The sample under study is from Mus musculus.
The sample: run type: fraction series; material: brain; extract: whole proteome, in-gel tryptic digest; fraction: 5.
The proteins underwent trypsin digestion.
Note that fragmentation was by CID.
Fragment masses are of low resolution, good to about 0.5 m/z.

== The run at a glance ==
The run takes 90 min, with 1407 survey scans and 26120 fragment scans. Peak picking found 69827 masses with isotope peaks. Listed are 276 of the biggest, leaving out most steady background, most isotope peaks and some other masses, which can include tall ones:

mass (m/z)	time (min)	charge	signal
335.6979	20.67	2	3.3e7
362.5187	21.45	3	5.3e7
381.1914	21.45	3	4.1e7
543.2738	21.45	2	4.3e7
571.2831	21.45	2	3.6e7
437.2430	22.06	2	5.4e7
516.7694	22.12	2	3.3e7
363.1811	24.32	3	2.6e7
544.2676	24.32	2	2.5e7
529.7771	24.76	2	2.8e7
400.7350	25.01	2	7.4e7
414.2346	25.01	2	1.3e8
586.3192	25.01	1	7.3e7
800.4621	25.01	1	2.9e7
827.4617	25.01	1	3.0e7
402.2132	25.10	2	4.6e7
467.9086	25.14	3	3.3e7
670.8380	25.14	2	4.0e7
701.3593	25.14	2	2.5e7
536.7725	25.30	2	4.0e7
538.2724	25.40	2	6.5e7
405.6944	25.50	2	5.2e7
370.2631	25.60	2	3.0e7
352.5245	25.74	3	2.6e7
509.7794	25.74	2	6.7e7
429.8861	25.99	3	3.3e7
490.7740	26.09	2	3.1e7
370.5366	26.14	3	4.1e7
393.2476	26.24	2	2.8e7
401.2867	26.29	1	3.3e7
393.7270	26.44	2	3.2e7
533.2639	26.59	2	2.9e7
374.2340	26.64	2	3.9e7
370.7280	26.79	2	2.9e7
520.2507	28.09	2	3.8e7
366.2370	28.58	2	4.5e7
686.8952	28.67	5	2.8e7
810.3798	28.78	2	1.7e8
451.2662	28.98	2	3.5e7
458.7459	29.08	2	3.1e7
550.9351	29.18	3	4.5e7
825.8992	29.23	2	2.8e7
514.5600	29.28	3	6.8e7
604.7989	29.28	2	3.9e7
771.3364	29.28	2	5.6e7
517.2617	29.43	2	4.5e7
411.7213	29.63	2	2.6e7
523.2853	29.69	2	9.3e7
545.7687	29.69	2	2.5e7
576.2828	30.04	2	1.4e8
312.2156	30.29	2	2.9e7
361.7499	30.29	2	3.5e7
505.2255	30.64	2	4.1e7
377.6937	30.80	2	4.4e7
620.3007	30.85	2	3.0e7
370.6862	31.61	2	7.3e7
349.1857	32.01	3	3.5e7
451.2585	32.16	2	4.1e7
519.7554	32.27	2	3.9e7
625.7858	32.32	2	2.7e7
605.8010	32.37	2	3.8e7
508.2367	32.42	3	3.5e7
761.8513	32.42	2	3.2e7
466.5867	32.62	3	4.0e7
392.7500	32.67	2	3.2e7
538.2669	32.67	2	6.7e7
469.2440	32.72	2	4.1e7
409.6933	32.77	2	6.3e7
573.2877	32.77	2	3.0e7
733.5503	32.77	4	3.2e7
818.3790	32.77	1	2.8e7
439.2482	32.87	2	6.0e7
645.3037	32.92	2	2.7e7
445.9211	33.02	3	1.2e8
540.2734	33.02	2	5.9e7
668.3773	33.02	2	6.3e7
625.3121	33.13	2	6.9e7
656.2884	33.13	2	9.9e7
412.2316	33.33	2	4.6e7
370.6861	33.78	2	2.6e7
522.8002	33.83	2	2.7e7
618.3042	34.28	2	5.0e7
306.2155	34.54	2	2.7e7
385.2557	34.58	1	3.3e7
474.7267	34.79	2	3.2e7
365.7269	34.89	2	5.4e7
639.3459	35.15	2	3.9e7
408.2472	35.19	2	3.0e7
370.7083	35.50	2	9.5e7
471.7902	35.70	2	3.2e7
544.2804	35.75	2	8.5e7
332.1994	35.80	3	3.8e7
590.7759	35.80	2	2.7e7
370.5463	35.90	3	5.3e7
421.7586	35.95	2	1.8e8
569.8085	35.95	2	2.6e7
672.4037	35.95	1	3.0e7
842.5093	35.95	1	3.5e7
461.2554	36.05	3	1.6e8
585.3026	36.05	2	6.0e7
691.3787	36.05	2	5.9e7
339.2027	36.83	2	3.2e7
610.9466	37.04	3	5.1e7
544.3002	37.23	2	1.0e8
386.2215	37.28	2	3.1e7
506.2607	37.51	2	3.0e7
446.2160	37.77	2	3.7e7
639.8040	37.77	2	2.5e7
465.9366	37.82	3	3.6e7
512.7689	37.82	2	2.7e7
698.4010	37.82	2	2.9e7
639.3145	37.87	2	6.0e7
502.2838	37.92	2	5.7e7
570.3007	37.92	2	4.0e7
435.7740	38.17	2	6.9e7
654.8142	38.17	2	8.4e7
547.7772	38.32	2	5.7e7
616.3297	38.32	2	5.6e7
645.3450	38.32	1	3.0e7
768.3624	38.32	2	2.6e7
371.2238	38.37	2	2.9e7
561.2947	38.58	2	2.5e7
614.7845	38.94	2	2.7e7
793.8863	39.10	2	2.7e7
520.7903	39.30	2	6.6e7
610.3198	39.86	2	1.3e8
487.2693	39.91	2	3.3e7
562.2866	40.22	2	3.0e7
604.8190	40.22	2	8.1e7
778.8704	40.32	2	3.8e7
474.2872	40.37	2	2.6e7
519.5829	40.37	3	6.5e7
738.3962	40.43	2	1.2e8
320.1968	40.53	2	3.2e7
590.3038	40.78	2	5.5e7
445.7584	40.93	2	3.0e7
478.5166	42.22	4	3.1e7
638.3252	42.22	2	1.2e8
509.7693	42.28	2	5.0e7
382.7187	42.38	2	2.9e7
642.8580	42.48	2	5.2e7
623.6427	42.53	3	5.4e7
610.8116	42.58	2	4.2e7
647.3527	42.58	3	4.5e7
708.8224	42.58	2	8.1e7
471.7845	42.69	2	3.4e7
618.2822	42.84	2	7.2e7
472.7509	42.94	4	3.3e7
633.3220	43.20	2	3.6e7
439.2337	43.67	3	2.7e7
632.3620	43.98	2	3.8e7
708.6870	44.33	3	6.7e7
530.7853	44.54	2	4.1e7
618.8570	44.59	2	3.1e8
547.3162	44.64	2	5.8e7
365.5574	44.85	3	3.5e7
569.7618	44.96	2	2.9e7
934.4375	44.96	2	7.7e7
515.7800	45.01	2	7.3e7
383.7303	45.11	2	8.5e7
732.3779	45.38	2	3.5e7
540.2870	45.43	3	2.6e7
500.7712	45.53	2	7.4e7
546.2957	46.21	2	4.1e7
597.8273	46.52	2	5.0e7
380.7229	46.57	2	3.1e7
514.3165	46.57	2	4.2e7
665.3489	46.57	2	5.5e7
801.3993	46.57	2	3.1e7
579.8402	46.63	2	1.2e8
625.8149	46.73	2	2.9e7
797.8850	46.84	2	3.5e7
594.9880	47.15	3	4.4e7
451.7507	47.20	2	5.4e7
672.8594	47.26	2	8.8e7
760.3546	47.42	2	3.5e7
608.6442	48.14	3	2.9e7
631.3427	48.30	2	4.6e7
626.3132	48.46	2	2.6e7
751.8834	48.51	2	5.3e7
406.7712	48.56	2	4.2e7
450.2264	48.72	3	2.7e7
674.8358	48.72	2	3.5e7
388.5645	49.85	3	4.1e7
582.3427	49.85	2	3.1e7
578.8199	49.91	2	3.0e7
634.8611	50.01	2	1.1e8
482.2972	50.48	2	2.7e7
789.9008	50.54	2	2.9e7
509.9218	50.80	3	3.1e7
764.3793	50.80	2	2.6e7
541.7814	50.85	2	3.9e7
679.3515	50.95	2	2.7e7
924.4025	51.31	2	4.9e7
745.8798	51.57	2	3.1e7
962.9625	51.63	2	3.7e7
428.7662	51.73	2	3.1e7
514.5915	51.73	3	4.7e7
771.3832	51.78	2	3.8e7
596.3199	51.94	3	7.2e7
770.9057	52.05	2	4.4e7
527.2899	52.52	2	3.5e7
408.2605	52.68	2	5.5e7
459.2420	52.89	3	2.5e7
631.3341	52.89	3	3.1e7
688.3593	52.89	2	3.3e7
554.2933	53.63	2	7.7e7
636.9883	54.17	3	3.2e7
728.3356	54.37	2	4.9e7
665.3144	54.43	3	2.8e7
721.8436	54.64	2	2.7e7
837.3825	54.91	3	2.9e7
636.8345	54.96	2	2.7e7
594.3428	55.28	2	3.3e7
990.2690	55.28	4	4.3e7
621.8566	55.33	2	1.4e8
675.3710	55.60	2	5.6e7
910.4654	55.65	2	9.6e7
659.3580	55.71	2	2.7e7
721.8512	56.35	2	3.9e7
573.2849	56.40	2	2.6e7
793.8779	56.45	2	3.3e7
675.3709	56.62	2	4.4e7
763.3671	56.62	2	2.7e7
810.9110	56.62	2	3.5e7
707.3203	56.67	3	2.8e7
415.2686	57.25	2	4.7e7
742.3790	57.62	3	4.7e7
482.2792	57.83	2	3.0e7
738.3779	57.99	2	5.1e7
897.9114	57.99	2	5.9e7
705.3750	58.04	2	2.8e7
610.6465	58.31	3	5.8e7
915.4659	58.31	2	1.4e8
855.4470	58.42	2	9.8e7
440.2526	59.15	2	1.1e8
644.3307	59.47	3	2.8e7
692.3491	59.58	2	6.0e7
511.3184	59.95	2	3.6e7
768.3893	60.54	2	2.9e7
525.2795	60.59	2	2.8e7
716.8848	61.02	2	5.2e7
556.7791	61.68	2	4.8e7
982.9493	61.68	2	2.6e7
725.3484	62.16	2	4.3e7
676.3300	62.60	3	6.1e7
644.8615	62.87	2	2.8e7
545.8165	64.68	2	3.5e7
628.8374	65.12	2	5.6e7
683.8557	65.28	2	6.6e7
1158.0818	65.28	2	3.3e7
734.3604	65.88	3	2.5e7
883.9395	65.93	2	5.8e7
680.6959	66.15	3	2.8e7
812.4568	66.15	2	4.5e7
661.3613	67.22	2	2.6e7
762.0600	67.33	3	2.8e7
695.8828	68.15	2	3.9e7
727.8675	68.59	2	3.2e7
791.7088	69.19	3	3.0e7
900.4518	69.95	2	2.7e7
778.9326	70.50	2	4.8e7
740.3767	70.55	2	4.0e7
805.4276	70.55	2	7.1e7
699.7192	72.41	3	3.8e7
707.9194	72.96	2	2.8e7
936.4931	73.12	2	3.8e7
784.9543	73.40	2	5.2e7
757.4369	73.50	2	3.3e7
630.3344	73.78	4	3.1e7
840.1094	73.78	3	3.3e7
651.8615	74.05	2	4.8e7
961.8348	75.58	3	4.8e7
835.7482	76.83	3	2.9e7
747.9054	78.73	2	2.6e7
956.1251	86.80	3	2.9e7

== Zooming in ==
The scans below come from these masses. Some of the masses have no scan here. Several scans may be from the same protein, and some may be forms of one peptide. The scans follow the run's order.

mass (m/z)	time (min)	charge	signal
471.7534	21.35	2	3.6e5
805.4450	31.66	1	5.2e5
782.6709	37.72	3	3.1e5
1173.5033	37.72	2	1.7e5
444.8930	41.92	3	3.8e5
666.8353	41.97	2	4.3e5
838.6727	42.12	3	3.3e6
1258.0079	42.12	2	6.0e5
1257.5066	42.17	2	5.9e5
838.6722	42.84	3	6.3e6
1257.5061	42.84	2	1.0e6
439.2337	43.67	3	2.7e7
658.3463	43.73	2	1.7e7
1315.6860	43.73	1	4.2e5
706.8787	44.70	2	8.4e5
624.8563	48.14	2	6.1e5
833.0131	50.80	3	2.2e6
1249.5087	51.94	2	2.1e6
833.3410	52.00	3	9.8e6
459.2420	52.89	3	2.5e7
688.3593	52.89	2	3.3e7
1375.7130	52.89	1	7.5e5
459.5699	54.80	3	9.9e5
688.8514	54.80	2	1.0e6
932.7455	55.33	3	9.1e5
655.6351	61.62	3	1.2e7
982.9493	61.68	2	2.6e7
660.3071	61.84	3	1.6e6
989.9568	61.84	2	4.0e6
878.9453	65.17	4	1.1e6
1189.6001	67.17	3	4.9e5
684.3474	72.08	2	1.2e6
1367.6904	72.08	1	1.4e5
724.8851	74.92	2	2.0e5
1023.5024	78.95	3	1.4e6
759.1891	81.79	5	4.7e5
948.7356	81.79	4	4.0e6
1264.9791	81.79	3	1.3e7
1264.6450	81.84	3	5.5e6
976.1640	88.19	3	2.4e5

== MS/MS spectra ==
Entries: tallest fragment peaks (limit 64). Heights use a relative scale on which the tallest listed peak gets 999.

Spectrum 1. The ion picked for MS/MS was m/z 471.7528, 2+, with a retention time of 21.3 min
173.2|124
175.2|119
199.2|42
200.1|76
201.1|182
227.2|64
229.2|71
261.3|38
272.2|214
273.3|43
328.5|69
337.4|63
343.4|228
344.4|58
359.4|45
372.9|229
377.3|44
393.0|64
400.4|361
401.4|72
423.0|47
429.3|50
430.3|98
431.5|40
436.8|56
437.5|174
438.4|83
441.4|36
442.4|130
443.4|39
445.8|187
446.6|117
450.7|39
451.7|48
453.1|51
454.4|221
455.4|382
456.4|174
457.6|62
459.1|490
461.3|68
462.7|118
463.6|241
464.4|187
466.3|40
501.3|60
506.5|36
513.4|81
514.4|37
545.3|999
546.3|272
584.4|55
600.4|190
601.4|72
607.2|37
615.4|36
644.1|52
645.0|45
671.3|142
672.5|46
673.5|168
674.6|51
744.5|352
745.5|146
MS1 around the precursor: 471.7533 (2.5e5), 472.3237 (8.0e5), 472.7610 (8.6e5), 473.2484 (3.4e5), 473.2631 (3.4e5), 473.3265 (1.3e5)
Putative peptide: ASAEAAVAPR
Probability correct: 99%
Matched peaks: y(1) = 175.2; y(2) = 272.2; y(3) = 343.4; b(5) = 430.3; y(4) = 442.4; y(4) M+1 = 443.4; prec-H2O 2+ = 462.7; b(6) = 501.3; y(5) = 513.4; y(5) M+1 = 514.4; y(6) = 584.4; b(7) = 600.4; b(7) M+1 = 601.4; b(8) = 671.3

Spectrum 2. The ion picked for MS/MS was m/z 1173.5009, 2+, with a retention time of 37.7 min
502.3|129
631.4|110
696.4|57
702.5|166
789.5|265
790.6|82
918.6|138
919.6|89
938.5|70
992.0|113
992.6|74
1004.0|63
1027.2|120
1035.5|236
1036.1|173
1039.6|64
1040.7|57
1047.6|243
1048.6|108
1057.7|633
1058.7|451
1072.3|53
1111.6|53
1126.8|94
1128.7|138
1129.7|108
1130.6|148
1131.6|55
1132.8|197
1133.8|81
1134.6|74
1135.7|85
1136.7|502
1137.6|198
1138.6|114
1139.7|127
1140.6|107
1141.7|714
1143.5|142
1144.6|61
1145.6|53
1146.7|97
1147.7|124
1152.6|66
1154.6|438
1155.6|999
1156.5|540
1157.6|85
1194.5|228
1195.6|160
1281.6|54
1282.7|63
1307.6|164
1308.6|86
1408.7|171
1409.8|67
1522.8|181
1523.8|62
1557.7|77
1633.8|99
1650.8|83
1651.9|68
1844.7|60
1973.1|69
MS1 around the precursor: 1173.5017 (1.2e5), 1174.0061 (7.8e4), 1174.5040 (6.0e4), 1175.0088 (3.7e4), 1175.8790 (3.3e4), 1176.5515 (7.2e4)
Putative peptide: LYSC[Carbamidomethyl]GDQNTLM[Oxidation]EESAEQAQR
Probability correct: 99%
Matched peaks: y(4) = 502.3; y(5) = 631.4; b(6) = 696.4; y(6) = 702.5; y(7) = 789.5; y(7) M+1 = 790.6; y(8) = 918.6; y(8) M+1 = 919.6; b(8) = 938.5; y(17) 2+ = 992.0; y(18) 2+ = 1035.5; b(9) = 1039.6; y(9) = 1047.6; y(9) M+1 = 1048.6; b(10) = 1152.6; y(10) = 1194.5; y(10) M+1 = 1195.6; b(11)-H2O = 1281.6; b(11)-NH3 = 1282.7; y(11) = 1307.6; y(11) M+1 = 1308.6; y(12) = 1408.7; y(12) M+1 = 1409.8; y(13) = 1522.8; y(13) M+1 = 1523.8; b(13) = 1557.7; y(14)-NH3 = 1633.8; y(14) = 1650.8; y(14) M+1 = 1651.9; b(16) = 1844.7; b(17) = 1973.1

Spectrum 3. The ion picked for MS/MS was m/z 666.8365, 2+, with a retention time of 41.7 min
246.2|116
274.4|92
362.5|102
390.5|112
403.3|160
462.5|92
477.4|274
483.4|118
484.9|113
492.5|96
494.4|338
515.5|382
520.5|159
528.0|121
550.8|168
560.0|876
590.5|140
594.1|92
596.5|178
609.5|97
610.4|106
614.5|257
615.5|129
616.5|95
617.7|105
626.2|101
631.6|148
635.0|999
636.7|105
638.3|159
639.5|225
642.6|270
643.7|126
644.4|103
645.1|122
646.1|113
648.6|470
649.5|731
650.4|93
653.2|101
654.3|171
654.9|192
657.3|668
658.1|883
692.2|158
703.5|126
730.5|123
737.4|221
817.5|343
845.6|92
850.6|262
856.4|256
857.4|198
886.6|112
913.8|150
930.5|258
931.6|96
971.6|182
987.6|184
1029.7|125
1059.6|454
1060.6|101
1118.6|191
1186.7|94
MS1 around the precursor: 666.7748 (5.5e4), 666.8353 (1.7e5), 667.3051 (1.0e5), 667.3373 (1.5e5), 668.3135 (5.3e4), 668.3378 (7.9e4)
Putative peptide: TIMHLM[Oxidation]IN[Deamidated]NTK
Probability correct: 95%
Matched peaks: y(3) = 362.5; y(4) = 477.4; b(4) = 483.4; y(8) 2+ = 494.4; y(9) 2+ = 560.0; y(5) = 590.5; b(5) = 596.5; prec-H2O 2+ = 658.1; y(6) = 737.4; y(7) = 850.6; b(7) = 856.4; b(8) = 971.6; y(8) = 987.6; y(9) = 1118.6; b(10) = 1186.7

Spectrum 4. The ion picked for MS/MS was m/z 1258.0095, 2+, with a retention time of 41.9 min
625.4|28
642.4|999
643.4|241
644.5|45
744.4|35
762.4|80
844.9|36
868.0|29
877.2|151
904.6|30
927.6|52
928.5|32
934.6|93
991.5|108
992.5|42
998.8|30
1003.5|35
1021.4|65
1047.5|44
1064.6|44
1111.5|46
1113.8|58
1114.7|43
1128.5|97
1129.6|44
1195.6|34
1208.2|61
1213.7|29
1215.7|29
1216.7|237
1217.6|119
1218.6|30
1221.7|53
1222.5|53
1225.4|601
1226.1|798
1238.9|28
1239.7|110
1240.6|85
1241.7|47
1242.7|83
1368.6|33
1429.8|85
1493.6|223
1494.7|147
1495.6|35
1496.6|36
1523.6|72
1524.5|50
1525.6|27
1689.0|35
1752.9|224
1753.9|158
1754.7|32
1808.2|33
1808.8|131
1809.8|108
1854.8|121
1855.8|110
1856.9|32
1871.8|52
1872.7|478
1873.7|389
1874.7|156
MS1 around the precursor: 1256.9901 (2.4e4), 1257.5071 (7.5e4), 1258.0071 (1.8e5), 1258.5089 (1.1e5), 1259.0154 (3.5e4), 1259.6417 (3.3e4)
Putative peptide: ASETEEN[Deamidated]GSDSFMHSM[Oxidation]DPQLER picked at isotope +1
Probability correct: 90%
Matched peaks: y(5)-NH3 = 625.4; y(5) = 642.4; y(5) M+1 = 643.4; b(7)-H2O = 744.4; b(7) = 762.4; y(15) 2+ = 877.2; y(16) 2+ = 934.6; y(8) = 991.5; y(8) M+1 = 992.5; b(10)-H2O = 1003.5; b(10) = 1021.4; y(9)-NH3 = 1111.5; y(9) = 1128.5; y(9) M+1 = 1129.6; b(13)-H2O = 1368.6; y(12) = 1493.6; y(12) M+1 = 1494.7; b(14) = 1523.6; b(14) M+1 = 1524.5; y(15) = 1752.9; y(15) M+1 = 1753.9; b(17)-H2O = 1854.8; b(17)-H2O M+1 = 1855.8; b(17) = 1872.7; b(17) M+1 = 1873.7

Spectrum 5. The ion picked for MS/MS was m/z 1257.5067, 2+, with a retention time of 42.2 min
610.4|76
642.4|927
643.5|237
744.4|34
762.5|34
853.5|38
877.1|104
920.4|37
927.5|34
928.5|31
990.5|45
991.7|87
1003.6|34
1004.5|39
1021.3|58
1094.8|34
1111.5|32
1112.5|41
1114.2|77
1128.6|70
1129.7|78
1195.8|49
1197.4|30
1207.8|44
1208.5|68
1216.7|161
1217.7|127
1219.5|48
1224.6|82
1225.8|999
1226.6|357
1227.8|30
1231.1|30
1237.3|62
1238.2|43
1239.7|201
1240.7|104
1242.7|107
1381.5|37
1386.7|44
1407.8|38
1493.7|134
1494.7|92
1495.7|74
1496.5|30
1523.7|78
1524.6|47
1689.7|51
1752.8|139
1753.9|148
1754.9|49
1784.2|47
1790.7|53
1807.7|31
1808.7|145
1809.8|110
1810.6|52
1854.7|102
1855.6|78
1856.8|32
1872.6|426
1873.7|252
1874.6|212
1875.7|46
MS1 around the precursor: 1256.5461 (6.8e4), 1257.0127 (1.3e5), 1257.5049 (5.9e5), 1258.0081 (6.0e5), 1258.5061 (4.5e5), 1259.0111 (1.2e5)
Putative peptide: ASETEEN[Deamidated]GSDSFMHSM[Oxidation]DPQLER
Probability correct: 85%
Not ruled out: something else (15%)
Matched peaks: y(5) = 642.4; y(5) M+1 = 643.5; b(7)-H2O = 744.4; y(15) 2+ = 877.1; y(8) = 991.7; b(10)-NH3 = 1004.5; b(10) = 1021.3; y(9)-NH3 = 1111.5; y(19) 2+ = 1114.2; y(9) = 1128.6; b(13) = 1386.7; y(12) = 1493.7; y(12) M+1 = 1494.7; b(14) = 1523.7; b(14) M+1 = 1524.6; y(15) = 1752.8; y(15) M+1 = 1753.9; b(17)-H2O = 1854.7; b(17) = 1872.6; b(17) M+1 = 1873.7

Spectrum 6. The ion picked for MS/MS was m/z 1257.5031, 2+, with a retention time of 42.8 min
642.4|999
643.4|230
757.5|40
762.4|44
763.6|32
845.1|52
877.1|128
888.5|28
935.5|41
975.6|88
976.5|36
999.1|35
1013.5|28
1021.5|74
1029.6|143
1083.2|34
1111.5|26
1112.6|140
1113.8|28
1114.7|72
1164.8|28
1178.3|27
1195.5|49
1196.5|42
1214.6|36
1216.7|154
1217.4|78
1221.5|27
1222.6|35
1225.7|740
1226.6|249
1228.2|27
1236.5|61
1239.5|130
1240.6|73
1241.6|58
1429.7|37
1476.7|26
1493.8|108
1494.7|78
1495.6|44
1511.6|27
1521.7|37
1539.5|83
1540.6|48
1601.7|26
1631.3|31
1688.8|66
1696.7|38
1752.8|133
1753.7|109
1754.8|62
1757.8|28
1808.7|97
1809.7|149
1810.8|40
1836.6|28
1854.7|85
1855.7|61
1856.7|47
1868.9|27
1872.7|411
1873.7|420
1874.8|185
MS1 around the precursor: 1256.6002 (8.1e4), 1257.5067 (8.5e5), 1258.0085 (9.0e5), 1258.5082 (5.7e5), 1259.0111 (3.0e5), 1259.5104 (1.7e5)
The same precursor as scan 5. A modification may sit on another residue here, which would move the fragments between the two sites. The peaks in common include scan 5's b(10), b(17), y(5), y(12), y(15) and y(15) 2+.
Putative peptide: ASETEEN[Deamidated]GSDSFM[Oxidation]HSMDPQLER
Probability correct: 95%
Matched peaks: y(5) = 642.4; y(5) M+1 = 643.4; y(6) = 757.5; b(7) = 762.4; y(15) 2+ = 877.1; y(7) = 888.5; y(8) = 975.6; y(8) M+1 = 976.5; y(17) 2+ = 999.1; b(10) = 1021.5; y(9) = 1112.6; y(9) M+1 = 1113.8; y(12)-NH3 = 1476.7; y(12) = 1493.8; y(12) M+1 = 1494.7; a(14) = 1511.6; b(14)-H2O = 1521.7; b(14) = 1539.5; b(14) M+1 = 1540.6; y(15) = 1752.8; y(15) M+1 = 1753.7; b(16) = 1757.8; b(17)-H2O = 1854.7; b(17) = 1872.7; b(17) M+1 = 1873.7

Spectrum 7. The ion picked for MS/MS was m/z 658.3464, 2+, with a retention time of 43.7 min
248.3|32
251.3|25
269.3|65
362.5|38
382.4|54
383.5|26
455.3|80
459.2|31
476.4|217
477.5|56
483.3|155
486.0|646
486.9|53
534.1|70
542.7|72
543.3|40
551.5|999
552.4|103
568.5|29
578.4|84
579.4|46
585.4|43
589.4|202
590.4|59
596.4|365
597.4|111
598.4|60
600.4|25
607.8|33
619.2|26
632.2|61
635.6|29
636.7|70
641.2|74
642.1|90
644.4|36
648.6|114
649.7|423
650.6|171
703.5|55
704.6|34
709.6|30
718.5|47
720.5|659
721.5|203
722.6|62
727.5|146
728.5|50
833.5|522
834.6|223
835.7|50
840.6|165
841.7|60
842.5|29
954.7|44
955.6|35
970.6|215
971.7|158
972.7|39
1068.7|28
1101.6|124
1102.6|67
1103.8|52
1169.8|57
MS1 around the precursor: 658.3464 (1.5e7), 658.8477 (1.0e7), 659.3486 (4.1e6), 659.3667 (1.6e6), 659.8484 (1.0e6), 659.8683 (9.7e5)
Against scan 3, this peptide measures about 16.98 Da lighter. Recurring here: scan 3's b(4) and b(5). Moved by the same mass: that scan's b(8) to 954.7, b(10) to 1169.8, y(6) to 720.5, y(7) to 833.5, y(8) to 970.6.
Putative peptide: TIMHLMINNTK
Probability correct: 99%
Matched peaks: y(2) = 248.3; a(4) = 455.3; y(4)-NH3 = 459.2; y(4) = 476.4; y(4) M+1 = 477.5; b(4) = 483.3; y(8) 2+ = 486.0; y(9) 2+ = 551.5; a(5) = 568.5; b(5)-H2O = 578.4; y(5) = 589.4; y(5) M+1 = 590.4; b(5) = 596.4; b(5) M+1 = 597.4; prec-H2O 2+ = 649.7; y(6)-NH3 = 703.5; b(6)-H2O = 709.6; y(6) = 720.5; y(6) M+1 = 721.5; b(6) = 727.5; b(6) M+1 = 728.5; y(7) = 833.5; y(7) M+1 = 834.6; b(7) = 840.6; b(7) M+1 = 841.7; b(8) = 954.7; y(8) = 970.6; y(8) M+1 = 971.7; b(9) = 1068.7; y(9) = 1101.6; y(9) M+1 = 1102.6; b(10) = 1169.8

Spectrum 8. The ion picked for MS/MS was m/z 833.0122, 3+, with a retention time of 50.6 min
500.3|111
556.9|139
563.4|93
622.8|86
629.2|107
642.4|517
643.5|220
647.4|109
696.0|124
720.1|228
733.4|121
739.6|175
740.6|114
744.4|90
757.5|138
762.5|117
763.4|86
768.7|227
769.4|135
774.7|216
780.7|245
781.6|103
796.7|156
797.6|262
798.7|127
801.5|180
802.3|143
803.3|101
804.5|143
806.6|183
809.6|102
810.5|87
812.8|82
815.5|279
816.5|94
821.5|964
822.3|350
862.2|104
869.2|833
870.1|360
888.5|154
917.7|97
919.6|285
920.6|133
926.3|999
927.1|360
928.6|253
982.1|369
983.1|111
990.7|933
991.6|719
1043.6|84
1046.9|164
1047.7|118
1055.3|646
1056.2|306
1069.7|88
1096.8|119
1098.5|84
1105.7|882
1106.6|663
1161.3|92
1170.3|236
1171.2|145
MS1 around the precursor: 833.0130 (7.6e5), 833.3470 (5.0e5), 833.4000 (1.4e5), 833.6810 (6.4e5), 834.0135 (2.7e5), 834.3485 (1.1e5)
Against scan 6, the neutral mass is about 16.98 Da lighter. Recurring here: scan 6's y(5), y(6) and y(7). Moved by the same mass, divided by the ion's charge: scan 6's y(17) 2+ to 990.7.
Putative peptide: ASETEENGSDSFMHSMDPQLER
Probability correct: 99%
Matched peaks: b(5)-H2O = 500.3; b(6)-H2O = 629.2; y(5) = 642.4; y(5) M+1 = 643.5; b(6) = 647.4; y(11) 2+ = 696.0; y(12) 2+ = 739.6; y(6) = 757.5; y(15) 2+ = 869.2; y(7) = 888.5; y(16) 2+ = 926.3; b(17) 2+ = 928.6; y(17) 2+ = 990.7; y(18) 2+ = 1055.3; y(19) 2+ = 1105.7; y(20) 2+ = 1170.3

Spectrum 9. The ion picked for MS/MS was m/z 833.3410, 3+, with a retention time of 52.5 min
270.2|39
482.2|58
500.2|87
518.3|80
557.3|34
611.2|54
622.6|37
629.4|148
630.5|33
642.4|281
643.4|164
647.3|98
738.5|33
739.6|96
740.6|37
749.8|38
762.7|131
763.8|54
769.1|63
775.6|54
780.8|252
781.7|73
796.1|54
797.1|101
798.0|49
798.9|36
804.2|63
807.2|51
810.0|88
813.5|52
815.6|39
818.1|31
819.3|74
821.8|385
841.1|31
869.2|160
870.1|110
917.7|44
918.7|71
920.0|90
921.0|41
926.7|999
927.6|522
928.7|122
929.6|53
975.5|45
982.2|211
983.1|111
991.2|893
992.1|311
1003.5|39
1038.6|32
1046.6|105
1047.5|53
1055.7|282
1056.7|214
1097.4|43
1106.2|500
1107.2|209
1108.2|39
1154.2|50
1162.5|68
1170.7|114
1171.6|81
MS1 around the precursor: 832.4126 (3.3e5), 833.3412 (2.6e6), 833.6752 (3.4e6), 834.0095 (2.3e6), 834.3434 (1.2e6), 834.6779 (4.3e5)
Compared with scan 8, this peptide measures about 0.99 Da heavier. Recurring here: that scan's b(6), y(5), y(12) 2+, y(15) 2+, y(16) 2+, y(17) 2+, y(18) 2+ and y(20) 2+.
Putative peptide: ASETEEN[Deamidated]GSDSFMHSMDPQLER
Probability correct: 85%
Not ruled out: something else (15%)
Matched peaks: b(3)-H2O = 270.2; b(5)-H2O = 500.2; b(5) = 518.3; b(6)-H2O = 629.4; b(6)-H2O M+1 = 630.5; y(5) = 642.4; b(6) = 647.3; y(12) 2+ = 739.6; b(14) 2+ = 762.7; y(20) 3+ = 780.8; y(13) 2+ or b(15)-H2O 2+ = 797.1; y(21) 3+ = 810.0; b(8) = 819.3; y(15) 2+ = 869.2; b(17)-H2O 2+ = 920.0; y(16) 2+ = 926.7; y(8) = 975.5; y(17) 2+ = 991.2; y(18)-H2O 2+ = 1046.6; y(18) 2+ = 1055.7; y(19) 2+ = 1106.2; b(21) 2+ = 1162.5; y(20) 2+ = 1170.7

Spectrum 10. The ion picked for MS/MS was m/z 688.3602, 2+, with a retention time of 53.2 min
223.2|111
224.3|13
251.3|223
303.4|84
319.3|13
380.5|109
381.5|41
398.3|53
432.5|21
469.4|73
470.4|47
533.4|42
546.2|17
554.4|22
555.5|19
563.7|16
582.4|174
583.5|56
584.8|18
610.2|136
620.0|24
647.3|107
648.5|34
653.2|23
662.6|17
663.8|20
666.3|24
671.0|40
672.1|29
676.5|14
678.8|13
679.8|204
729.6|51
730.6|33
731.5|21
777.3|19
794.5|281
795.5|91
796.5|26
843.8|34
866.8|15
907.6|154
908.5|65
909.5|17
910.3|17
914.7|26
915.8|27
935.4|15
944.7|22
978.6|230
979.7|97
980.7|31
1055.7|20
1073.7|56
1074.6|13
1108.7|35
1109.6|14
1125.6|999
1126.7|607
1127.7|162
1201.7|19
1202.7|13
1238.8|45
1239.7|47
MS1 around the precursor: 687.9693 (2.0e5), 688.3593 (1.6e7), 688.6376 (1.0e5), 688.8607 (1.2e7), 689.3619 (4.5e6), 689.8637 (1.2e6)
Putative peptide: HIFALFNTEQR
Probability correct: 99%
Matched peaks: a(2) = 223.2; b(2) = 251.3; y(2) = 303.4; b(3)-H2O = 380.5; b(3) = 398.3; y(3) = 432.5; b(4) = 469.4; y(4) = 533.4; b(5) = 582.4; b(5) M+1 = 583.5; y(10) 2+ = 620.0; y(5) = 647.3; y(5) M+1 = 648.5; prec-H2O 2+ = 679.8; b(6) = 729.6; y(6) = 794.5; y(6) M+1 = 795.5; b(7) = 843.8; y(7) = 907.6; y(7) M+1 = 908.5; b(8) = 944.7; y(8) = 978.6; y(8) M+1 = 979.7; b(9) = 1073.7; b(9) M+1 = 1074.6; y(9)-NH3 = 1108.7; y(9)-NH3 M+1 = 1109.6; y(9) = 1125.6; y(9) M+1 = 1126.7; b(10) = 1201.7; b(10) M+1 = 1202.7; y(10) = 1238.8

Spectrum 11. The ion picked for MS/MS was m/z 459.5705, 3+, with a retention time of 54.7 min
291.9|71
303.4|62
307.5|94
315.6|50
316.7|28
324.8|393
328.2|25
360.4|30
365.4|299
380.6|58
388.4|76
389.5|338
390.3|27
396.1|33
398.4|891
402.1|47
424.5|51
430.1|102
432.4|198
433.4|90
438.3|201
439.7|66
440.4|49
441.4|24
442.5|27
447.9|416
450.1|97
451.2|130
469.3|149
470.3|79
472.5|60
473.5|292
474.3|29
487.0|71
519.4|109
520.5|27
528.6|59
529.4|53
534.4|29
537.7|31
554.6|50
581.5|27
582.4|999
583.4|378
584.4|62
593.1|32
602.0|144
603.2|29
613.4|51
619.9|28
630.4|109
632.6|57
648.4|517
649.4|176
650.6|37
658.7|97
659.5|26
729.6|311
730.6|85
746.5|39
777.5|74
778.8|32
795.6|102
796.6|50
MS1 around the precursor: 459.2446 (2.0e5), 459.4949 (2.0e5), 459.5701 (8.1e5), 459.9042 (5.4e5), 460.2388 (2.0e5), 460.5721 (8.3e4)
Relative to scan 10, this peptide measures about 0.98 Da heavier. The peaks in common include that scan's b(4), b(5), b(6), y(2) and y(3).
Putative peptide: HIFALFN[Deamidated]TEQR
Probability correct: 90%
Matched peaks: y(2) = 303.4; y(5) 2+ = 324.8; b(6) 2+ = 365.4; b(3) or y(6) 2+ = 398.4; y(3) = 432.4; b(4) = 469.3; b(8) 2+ = 473.5; b(5) = 582.4; b(5) M+1 = 583.4; b(10) 2+ = 602.0; y(5)-H2O = 630.4; y(5) = 648.4; y(5) M+1 = 649.4; b(6) = 729.6; b(6) M+1 = 730.6; y(6) = 795.6; y(6) M+1 = 796.6

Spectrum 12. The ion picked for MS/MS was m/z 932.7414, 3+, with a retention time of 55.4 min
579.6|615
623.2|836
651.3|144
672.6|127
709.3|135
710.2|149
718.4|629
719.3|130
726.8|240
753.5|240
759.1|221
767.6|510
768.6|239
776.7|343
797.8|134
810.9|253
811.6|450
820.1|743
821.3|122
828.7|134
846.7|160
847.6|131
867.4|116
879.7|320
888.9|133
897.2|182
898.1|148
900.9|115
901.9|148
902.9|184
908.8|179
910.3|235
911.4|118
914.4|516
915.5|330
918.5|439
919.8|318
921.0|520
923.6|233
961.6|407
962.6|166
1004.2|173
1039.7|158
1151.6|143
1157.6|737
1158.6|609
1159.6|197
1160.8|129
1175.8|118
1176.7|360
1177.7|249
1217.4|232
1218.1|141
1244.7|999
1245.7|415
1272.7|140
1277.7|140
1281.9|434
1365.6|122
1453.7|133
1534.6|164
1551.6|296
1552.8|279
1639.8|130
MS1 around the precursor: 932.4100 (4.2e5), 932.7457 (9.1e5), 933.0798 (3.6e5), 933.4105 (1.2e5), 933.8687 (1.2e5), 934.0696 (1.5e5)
Putative peptide: DSGQWHYFDDN[Deamidated]SVSPVNENQIESK
Probability correct: 40%
Not ruled out: DSGQWHYFDDNSVSPVN[Deamidated]ENQIESK (15%); DSGQ[Deamidated]WHYFDDNSVSPVNENQIESK (15%); something else (30%)
Matched peaks for the first candidate: y(10) 2+ = 579.6; y(11) 2+ = 623.2; y(12) 2+ = 672.6; y(6) = 718.4; y(6) M+1 = 719.3; b(13) 2+ = 776.7; b(14)-H2O 2+ = 811.6; y(21) 3+ = 846.7; b(16) 2+ = 918.5; y(8) = 961.6; y(8) M+1 = 962.6; y(10) = 1157.6; y(10) M+1 = 1158.6; y(11) = 1244.7; y(11) M+1 = 1245.7; b(22) 2+ = 1281.9; b(12) = 1453.7; b(14) = 1639.8

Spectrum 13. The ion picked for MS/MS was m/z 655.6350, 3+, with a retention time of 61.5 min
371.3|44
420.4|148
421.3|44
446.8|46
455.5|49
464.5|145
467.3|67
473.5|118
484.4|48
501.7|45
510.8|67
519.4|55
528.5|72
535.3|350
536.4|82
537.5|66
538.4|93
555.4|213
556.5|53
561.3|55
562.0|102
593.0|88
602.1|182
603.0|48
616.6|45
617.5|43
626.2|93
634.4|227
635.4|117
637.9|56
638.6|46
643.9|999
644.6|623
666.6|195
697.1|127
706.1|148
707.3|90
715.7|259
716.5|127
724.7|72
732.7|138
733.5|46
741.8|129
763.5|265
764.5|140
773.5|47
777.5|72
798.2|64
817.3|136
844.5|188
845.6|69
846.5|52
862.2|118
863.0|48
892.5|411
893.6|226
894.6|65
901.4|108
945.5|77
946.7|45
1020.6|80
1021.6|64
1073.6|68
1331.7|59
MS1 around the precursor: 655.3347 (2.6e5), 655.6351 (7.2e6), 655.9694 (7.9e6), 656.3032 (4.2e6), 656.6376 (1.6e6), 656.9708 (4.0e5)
Putative peptide: QLELAC[Carbamidomethyl]ETQEEVDSWK
Probability correct: 99%
Matched peaks: b(3) = 371.3; y(3) = 420.4; y(3) M+1 = 421.3; y(7) 2+ = 446.8; b(8)-H2O 2+ = 464.5; b(4)-NH3 = 467.3; b(8) 2+ = 473.5; b(4) = 484.4; y(8) 2+ = 510.8; b(9)-H2O 2+ = 528.5; y(4) = 535.3; y(4) M+1 = 536.4; b(5)-NH3 = 538.4; b(5) = 555.4; b(5) M+1 = 556.5; y(9) 2+ = 561.3; b(10)-H2O 2+ = 593.0; b(10) 2+ = 602.1; y(10) 2+ = 626.2; y(5) = 634.4; y(5) M+1 = 635.4; b(11) 2+ = 666.6; y(11)-H2O 2+ = 697.1; y(11) 2+ = 706.1; y(12) 2+ = 741.8; y(6) = 763.5; y(6) M+1 = 764.5; b(13) 2+ = 773.5; y(13) 2+ = 798.2; b(14) 2+ = 817.3; b(7) = 844.5; b(7) M+1 = 845.6; y(7) = 892.5; y(7) M+1 = 893.6; b(8) = 945.5; b(8) M+1 = 946.7; y(8) = 1020.6; y(8) M+1 = 1021.6; b(9) = 1073.6; b(11) = 1331.7

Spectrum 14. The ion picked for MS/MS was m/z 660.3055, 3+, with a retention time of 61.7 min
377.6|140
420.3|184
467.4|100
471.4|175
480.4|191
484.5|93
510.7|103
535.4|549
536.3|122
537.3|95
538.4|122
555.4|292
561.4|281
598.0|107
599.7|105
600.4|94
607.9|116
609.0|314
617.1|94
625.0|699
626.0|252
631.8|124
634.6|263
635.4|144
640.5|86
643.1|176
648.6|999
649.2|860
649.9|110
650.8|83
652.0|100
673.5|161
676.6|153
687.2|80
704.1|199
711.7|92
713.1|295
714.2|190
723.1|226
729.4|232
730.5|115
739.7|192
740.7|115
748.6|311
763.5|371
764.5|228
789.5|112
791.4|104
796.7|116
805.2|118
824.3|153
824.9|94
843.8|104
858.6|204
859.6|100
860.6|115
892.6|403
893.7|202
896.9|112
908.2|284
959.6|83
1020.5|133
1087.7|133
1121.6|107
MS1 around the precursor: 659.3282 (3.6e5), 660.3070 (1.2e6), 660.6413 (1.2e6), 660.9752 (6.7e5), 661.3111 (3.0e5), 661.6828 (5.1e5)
Against scan 13, this peptide measures about 14.01 Da heavier. The peaks in common include that scan's b(5), y(3), y(4), y(5), y(6), y(7), y(8) and y(9) 2+. Shifted by that mass, divided by the ion's charge: that scan's b(7) to 858.6, b(8) to 959.6, b(8) 2+ to 480.4, b(10) 2+ to 609.0, b(11) 2+ to 673.5.
Putative peptide: QLELAC[Propionamide]ETQEEVDSWK
Probability correct: 90%
Matched peaks: y(3) = 420.3; b(4)-NH3 = 467.4; b(8) 2+ = 480.4; b(4) = 484.5; y(4) = 535.4; y(4) M+1 = 536.3; b(5)-NH3 = 538.4; b(5) = 555.4; y(9) 2+ = 561.4; b(10) 2+ = 609.0; y(5) = 634.6; y(5) M+1 = 635.4; b(11) 2+ = 673.5; y(11) 2+ = 713.1; b(12) 2+ = 723.1; b(6) = 729.4; b(6) M+1 = 730.5; y(12) 2+ = 748.6; y(6) = 763.5; y(6) M+1 = 764.5; y(13) 2+ = 805.2; b(14) 2+ = 824.3; b(7) = 858.6; b(7) M+1 = 859.6; y(7) = 892.6; y(7) M+1 = 893.7; b(15)-H2O 2+ = 908.2; b(8) = 959.6; y(8) = 1020.5; y(9) = 1121.6

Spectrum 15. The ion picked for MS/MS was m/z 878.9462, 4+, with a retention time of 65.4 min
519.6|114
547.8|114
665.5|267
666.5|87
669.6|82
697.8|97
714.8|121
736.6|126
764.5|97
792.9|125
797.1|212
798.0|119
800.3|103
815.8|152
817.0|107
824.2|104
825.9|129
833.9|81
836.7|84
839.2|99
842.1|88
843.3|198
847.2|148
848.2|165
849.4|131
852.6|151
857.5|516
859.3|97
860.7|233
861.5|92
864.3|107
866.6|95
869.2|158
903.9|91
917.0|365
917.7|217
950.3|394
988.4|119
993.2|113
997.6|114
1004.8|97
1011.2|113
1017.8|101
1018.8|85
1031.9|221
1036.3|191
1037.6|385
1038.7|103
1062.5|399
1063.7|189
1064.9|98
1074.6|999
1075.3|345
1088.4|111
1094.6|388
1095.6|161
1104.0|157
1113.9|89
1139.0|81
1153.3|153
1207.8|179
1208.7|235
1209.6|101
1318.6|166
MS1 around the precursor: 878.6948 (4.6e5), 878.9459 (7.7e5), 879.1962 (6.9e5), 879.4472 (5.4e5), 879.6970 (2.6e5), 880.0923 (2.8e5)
Putative peptide: YQDEEVLPPEHISPQVTNEVLGPELVHVSEK picked at isotope +1
Probability correct: 55%
Not ruled out: YQDEEVLPPEHISPQ[Deamidated]VTNEVLGPELVHVSEK (20%); YQDEEVLPPEHISPQVTN[Deamidated]EVLGPELVHVSEK (10%); something else (15%)
Matched peaks for the first candidate: b(5) = 665.5; b(5) M+1 = 666.5; b(11) 2+ = 669.6; b(6) = 764.5; y(15) 2+ = 825.9; y(25) 3+ = 917.0; y(26) 3+ = 950.3; y(18) 2+ = 988.4; y(19) 2+ = 1031.9; y(9) = 1037.6; y(9) M+1 = 1038.7; y(29) 3+ = 1074.6; y(20) 2+ = 1088.4; y(10) = 1094.6; y(10) M+1 = 1095.6; b(20) 2+ = 1153.3; y(11) = 1207.8; y(24) 2+ = 1318.6

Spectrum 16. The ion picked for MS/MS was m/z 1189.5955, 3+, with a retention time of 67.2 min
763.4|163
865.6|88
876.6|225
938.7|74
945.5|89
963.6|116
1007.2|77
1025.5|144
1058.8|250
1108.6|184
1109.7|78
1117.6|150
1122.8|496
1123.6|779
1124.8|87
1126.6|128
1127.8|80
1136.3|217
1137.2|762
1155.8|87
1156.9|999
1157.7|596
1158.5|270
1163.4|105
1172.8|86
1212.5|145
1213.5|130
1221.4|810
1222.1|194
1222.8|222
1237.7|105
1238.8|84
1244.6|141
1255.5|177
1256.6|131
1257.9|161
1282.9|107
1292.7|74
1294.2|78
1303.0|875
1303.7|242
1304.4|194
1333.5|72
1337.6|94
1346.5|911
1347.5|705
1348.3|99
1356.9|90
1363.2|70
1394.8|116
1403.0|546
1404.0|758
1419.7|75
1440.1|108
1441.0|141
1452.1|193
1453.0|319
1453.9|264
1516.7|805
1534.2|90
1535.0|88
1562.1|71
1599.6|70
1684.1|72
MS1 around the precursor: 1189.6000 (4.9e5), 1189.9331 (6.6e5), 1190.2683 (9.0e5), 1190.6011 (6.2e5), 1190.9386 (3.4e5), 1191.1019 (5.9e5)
Putative peptide: GGQEEYVLSYEPVNQQEVNYTRPVIILGPM[Oxidation]K
Probability correct: 90%
Matched peaks: b(7) = 763.4; b(8) = 876.6; b(9) = 963.6; b(18) 2+ = 1025.5; y(18) 2+ = 1058.8; y(19) 2+ or b(10)-H2O = 1108.6; b(10) = 1126.6; b(10) M+1 = 1127.8; y(20) 2+ = 1156.9; y(21)-H2O 2+ = 1212.5; y(21) 2+ = 1221.4; b(11)-H2O = 1237.7; b(11)-H2O M+1 = 1238.8; b(22) 2+ = 1292.7; y(22) 2+ = 1303.0; y(23) 2+ = 1346.5; y(24) 2+ = 1403.0; y(12) = 1404.0; y(26) 2+ = 1534.2

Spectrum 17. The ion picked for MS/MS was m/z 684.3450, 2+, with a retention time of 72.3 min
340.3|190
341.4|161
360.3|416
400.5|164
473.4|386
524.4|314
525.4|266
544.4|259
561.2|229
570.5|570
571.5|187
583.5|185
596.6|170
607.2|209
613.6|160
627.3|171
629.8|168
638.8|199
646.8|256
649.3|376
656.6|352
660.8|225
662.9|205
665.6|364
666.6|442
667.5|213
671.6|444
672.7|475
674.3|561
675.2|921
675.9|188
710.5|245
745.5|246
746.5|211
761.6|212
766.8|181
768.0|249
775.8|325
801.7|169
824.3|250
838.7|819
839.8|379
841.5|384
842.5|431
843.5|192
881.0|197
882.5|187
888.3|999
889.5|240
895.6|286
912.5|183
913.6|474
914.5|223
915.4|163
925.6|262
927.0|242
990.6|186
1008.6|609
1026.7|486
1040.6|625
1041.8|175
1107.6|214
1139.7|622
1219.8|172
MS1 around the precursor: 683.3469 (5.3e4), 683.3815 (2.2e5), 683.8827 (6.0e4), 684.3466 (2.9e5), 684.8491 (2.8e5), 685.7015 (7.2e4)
Putative peptide: N[Deamidated]LVDSYMAIVNK
Probability correct: 95%
Matched peaks: y(3) = 360.3; y(4) = 473.4; y(5) = 544.4; y(10) 2+ = 570.5; y(11) 2+ = 627.3; b(7) = 824.3; y(7) = 838.7; y(7) M+1 = 839.8; b(8) = 895.6; y(8) = 925.6; b(9)-H2O = 990.6; b(9) = 1008.6; y(9) = 1040.6; y(9) M+1 = 1041.8; b(10) = 1107.6; y(10) = 1139.7

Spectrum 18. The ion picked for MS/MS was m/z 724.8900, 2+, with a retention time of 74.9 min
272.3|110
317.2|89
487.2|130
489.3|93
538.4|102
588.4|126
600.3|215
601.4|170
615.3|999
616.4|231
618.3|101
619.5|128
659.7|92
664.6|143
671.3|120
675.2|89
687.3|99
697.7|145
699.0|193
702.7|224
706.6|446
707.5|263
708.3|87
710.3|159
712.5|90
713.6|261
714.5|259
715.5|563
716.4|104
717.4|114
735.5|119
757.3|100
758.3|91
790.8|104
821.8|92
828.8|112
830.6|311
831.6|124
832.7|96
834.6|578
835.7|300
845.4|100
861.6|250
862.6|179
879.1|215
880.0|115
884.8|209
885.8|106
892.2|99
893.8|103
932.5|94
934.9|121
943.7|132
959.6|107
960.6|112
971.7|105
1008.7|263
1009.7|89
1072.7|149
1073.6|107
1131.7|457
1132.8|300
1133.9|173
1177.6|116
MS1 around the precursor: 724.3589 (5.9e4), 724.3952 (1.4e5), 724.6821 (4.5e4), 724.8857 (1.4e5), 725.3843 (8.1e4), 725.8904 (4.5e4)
Putative peptide: VLEVFFVPMDPR
Probability correct: 90%
Matched peaks: y(2) = 272.3; b(5) = 588.4; y(5) = 615.3; y(5) M+1 = 616.4; prec-H2O 2+ = 715.5; b(6) = 735.5; b(7) = 834.6; b(7) M+1 = 835.7; y(7) = 861.6; y(7) M+1 = 862.6; y(8) = 1008.7; y(8) M+1 = 1009.7; b(10) = 1177.6

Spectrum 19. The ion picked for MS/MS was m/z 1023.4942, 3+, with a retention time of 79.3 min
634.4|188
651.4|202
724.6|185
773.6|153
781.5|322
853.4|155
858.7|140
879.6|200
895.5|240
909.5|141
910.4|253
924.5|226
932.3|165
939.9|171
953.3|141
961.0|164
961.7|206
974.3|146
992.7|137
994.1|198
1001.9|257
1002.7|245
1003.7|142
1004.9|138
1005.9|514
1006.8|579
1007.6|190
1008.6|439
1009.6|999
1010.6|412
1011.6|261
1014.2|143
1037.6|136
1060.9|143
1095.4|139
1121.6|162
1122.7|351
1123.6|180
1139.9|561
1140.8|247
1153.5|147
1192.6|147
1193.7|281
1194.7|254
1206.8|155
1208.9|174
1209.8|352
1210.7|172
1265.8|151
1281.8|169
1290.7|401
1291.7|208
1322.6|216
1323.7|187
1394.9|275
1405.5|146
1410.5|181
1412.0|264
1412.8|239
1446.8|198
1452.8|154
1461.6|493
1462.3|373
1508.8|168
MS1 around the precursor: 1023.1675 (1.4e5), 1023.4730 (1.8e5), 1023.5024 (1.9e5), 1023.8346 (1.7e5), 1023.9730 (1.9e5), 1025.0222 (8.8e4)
Putative peptide: LEQEFTEHFTAIVQ[Deamidated]GDTLEDIYNQVK
Probability correct: 50%
Not ruled out: LEQ[Deamidated]EFTEHFTAIVQGDTLEDIYNQVK (20%); LEQEFTEHFTAIVQGDTLEDIYNQVK picked at isotope +1 (15%); something else (15%)
Matched peaks for the first candidate: y(5) = 651.4; b(13) 2+ = 773.6; y(7) = 879.6; b(17) 2+ = 974.3; y(8) = 1008.6; b(19) 2+ = 1095.4; y(9) = 1121.6; b(20) 2+ = 1153.5; b(21) 2+ = 1209.8; b(12) = 1446.8; b(25) 2+ = 1461.6

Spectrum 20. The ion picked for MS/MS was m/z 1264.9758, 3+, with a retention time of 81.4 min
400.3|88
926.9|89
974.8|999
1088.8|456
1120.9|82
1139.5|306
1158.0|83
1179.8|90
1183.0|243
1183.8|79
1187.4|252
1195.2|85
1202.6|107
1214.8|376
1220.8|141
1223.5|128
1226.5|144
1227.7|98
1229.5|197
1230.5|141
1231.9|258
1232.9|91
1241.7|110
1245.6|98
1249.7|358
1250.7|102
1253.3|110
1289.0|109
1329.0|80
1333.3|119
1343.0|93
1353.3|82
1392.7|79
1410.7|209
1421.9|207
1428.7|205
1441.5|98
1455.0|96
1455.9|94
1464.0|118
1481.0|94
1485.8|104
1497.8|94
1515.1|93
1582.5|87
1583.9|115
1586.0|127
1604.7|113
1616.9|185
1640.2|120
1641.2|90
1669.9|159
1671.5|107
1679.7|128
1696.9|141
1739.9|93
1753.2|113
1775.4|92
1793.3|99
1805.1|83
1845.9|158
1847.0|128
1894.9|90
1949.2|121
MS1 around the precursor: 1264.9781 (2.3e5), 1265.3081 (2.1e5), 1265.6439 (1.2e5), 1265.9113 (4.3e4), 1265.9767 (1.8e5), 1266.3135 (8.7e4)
Putative peptide: EALSIIGDINTTTVSTPMPPPVDDSWLQ[Deamidated]VQSVPAGR
Probability correct: 45%
Not ruled out: EALSIIGDINTTTVSTPMPPPVDDSWLQVQ[Deamidated]SVPAGR (40%); something else (15%)
Matched peaks for the first candidate: y(4) = 400.3; y(18) 2+ = 974.8; y(20) 2+ = 1088.8; y(21) 2+ = 1139.5; y(22) 2+ = 1183.0; y(11) = 1241.7; y(12) = 1329.0; b(14)-H2O = 1410.7; b(14) = 1428.7; y(27) 2+ = 1441.5; y(28) 2+ or b(15)-H2O = 1497.8; y(30) 2+ = 1583.9; b(30) 2+ = 1604.7; b(16) = 1616.9; y(31) 2+ = 1640.2; y(32) 2+ or b(17)-NH3 = 1696.9; y(18) = 1949.2

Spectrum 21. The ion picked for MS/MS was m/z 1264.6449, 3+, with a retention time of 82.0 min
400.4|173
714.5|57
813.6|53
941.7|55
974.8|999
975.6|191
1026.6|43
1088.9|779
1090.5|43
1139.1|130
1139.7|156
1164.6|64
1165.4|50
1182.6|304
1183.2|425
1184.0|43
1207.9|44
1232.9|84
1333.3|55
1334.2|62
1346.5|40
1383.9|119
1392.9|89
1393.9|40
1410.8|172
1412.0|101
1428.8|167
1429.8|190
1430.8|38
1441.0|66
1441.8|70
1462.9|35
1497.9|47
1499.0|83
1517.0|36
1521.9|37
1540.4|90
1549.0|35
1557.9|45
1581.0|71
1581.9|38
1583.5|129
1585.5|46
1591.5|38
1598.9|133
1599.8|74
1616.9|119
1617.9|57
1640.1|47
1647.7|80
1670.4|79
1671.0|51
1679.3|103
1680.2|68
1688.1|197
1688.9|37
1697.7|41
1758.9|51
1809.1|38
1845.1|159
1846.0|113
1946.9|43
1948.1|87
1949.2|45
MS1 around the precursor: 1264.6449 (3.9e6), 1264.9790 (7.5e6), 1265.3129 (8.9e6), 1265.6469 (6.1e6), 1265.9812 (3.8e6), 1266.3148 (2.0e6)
Putative peptide: EALSIIGDINTTTVSTPMPPPVDDSWLQVQSVPAGR
Probability correct: 90%
Matched peaks: y(4) = 400.4; y(7) = 714.5; y(8) = 813.6; y(9) = 941.7; y(18) 2+ = 974.8; b(10) = 1026.6; y(20) 2+ = 1088.9; y(21) 2+ = 1139.1; y(22) 2+ = 1182.6; y(25) 2+ = 1333.3; y(26) 2+ = 1383.9; b(14)-H2O = 1410.8; b(14)-H2O M+1 = 1412.0; b(14) = 1428.8; y(27) 2+ = 1441.0; y(14) = 1557.9; y(30) 2+ = 1583.5; b(16)-H2O = 1598.9; b(16) = 1616.9; b(16) M+1 = 1617.9; y(31) 2+ = 1640.1; b(31) 2+ = 1647.7; b(32)-H2O 2+ or y(32)-NH3 2+ = 1688.1; b(18) = 1845.1; b(18) M+1 = 1846.0; y(18) = 1948.1; y(18) M+1 = 1949.2

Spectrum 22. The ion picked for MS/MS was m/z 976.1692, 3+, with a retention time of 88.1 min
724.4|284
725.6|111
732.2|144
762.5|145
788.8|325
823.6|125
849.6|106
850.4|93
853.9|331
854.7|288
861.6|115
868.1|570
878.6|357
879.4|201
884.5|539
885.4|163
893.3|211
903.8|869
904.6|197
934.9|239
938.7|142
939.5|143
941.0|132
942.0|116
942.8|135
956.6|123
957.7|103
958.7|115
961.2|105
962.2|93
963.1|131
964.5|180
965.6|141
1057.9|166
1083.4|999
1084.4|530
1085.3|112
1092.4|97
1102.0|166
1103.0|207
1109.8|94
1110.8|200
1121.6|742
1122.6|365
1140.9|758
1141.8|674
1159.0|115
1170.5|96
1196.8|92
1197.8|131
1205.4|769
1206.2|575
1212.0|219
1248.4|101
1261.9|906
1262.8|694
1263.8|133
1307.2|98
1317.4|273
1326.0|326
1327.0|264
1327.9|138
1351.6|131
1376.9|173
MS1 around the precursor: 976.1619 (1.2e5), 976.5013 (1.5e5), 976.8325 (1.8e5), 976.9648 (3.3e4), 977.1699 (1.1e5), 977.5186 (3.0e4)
Putative peptide: LYQLEDPLSGILDRDDIFVYEVTGR
Probability correct: 98%
Matched peaks: y(6) = 724.4; y(6) M+1 = 725.6; b(6) = 762.5; y(7) = 823.6; y(14) 2+ = 849.6; y(23) 3+ = 884.5; y(9) or y(19) 2+ = 1083.4; y(20) 2+ = 1140.9; y(21) 2+ = 1205.4; b(21) 2+ = 1248.4; y(22) 2+ = 1261.9; y(23) 2+ = 1326.0; b(24) 2+ = 1376.9

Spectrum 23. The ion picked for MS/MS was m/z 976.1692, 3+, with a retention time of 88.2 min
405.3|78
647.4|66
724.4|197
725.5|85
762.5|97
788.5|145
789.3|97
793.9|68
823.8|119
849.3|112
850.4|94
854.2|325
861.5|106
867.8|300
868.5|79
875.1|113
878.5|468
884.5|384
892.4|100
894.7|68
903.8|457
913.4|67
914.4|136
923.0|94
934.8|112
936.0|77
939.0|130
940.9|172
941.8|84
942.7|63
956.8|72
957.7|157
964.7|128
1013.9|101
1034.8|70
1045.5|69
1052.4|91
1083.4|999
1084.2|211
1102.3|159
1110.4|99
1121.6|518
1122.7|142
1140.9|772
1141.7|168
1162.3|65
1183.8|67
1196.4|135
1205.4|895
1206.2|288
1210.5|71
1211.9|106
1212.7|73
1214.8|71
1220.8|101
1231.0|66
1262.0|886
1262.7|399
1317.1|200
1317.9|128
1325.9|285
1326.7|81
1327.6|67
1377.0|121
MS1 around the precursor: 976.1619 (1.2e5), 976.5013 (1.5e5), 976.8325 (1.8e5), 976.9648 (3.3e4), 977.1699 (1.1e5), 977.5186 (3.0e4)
Same precursor as scan 22 and at about the same time. Shared peaks include that scan's b(24) 2+, y(6), y(14) 2+, y(20) 2+, y(21) 2+, y(22) 2+, y(23) 2+ and y(23) 3+.
Putative peptide: LYQLEDPLSGILDRDDIFVYEVTGR
Probability correct: 99%
Matched peaks: b(3) = 405.3; b(5) = 647.4; y(6) = 724.4; y(6) M+1 = 725.5; b(6) = 762.5; y(14) 2+ = 849.3; y(23) 3+ = 884.5; b(16)-H2O 2+ = 913.4; y(16) 2+ = 934.8; y(18) 2+ = 1034.8; b(18) 2+ = 1052.4; y(9) or y(19) 2+ = 1083.4; b(19) 2+ = 1102.3; y(20) 2+ = 1140.9; b(20) 2+ = 1183.8; y(21) 2+ = 1205.4; y(22) 2+ = 1262.0; y(23) 2+ = 1325.9; b(24) 2+ = 1377.0

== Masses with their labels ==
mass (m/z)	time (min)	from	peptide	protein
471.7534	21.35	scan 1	ASAEAAVAPR	Ppp1r3f
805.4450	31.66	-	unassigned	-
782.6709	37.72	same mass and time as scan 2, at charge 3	LYSC[Carbamidomethyl]GDQNTLM[Oxidation]EESAEQAQR	Dnm1
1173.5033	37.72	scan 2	LYSC[Carbamidomethyl]GDQNTLM[Oxidation]EESAEQAQR	Dnm1
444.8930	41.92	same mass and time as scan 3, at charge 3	TIMHLM[Oxidation]IN[Deamidated]NTK	Dnm1 (or a close relative)
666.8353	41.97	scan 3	TIMHLM[Oxidation]IN[Deamidated]NTK	Dnm1 (or a close relative)
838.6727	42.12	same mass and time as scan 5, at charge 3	ASETEEN[Deamidated]GSDSFMHSM[Oxidation]DPQLER	Dnm1
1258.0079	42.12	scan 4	ASETEEN[Deamidated]GSDSFMHSM[Oxidation]DPQLER picked at isotope +1	Dnm1
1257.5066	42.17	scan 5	ASETEEN[Deamidated]GSDSFMHSM[Oxidation]DPQLER	Dnm1
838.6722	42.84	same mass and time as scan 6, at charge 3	ASETEEN[Deamidated]GSDSFM[Oxidation]HSMDPQLER	Dnm1
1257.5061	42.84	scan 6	ASETEEN[Deamidated]GSDSFM[Oxidation]HSMDPQLER	Dnm1
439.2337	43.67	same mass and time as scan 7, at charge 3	TIMHLMINNTK	Dnm1 (or a close relative)
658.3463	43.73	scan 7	TIMHLMINNTK	Dnm1 (or a close relative)
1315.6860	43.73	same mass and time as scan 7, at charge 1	TIMHLMINNTK	Dnm1 (or a close relative)
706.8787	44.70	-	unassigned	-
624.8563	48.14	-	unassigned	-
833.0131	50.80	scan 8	ASETEENGSDSFMHSMDPQLER	Dnm1
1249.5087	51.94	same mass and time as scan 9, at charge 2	ASETEEN[Deamidated]GSDSFMHSMDPQLER	Dnm1
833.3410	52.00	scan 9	ASETEEN[Deamidated]GSDSFMHSMDPQLER	Dnm1
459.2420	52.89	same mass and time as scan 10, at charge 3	HIFALFNTEQR	Dnm1
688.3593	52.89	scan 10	HIFALFNTEQR	Dnm1
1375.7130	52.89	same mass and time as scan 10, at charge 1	HIFALFNTEQR	Dnm1
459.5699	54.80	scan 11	HIFALFN[Deamidated]TEQR	Dnm1
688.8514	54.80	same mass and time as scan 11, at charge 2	HIFALFN[Deamidated]TEQR	Dnm1
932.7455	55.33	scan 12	DSGQWHYFDDN[Deamidated]SVSPVNENQIESK (only a guess)	Usp11, if the peptide is right
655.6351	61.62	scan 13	QLELAC[Carbamidomethyl]ETQEEVDSWK	Dnm1
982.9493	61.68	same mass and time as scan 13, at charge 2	QLELAC[Carbamidomethyl]ETQEEVDSWK	Dnm1
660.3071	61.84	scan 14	QLELAC[Propionamide]ETQEEVDSWK	Dnm1
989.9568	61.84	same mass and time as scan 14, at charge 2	QLELAC[Propionamide]ETQEEVDSWK	Dnm1
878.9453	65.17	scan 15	YQDEEVLPPEHISPQVTNEVLGPELVHVSEK picked at isotope +1 (modification uncertain)	Dlg1
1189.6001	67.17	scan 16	GGQEEYVLSYEPVNQQEVNYTRPVIILGPM[Oxidation]K	a variant or close relative of Dlg1
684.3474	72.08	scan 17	N[Deamidated]LVDSYMAIVNK	Dnm1
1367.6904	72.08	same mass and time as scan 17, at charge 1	N[Deamidated]LVDSYMAIVNK	Dnm1
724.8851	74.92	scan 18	VLEVFFVPMDPR	Usp11
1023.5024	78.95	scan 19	LEQEFTEHFTAIVQ[Deamidated]GDTLEDIYNQVK (modification uncertain)	Dlg1
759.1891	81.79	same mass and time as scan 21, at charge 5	EALSIIGDINTTTVSTPMPPPVDDSWLQVQSVPAGR	Dnm1
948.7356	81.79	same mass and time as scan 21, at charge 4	EALSIIGDINTTTVSTPMPPPVDDSWLQVQSVPAGR	Dnm1
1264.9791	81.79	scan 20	EALSIIGDINTTTVSTPMPPPVDDSWLQ[Deamidated]VQSVPAGR (site uncertain)	Dnm1
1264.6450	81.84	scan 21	EALSIIGDINTTTVSTPMPPPVDDSWLQVQSVPAGR	Dnm1
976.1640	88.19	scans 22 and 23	LYQLEDPLSGILDRDDIFVYEVTGR	Usp11

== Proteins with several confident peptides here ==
- Scans 2, 3, 4, 5, 6, 7, 8, 9, 10, 11, 13, 14, 17, 20 and 21: 7 peptides of Dynamin-1 (Dnm1, P39053). These scans cover residues 584-594, 602-617, 636-657, 664-675, 684-694, 705-724 and 737-772 of its 867 residues. 1 of the peptides could also come from a close relative.
- Scans 15, 16 and 19: 3 peptides of Disks large homolog 1 (Dlg1, Q811D0) or of its close relatives.
- Scans 18, 22 and 23: 2 peptides of Ubiquitin carboxyl-terminal hydrolase 11 (Usp11, Q99K46). These scans cover residues 443-454 and 501-525 of its 921 residues. Scan 12 may belong here too.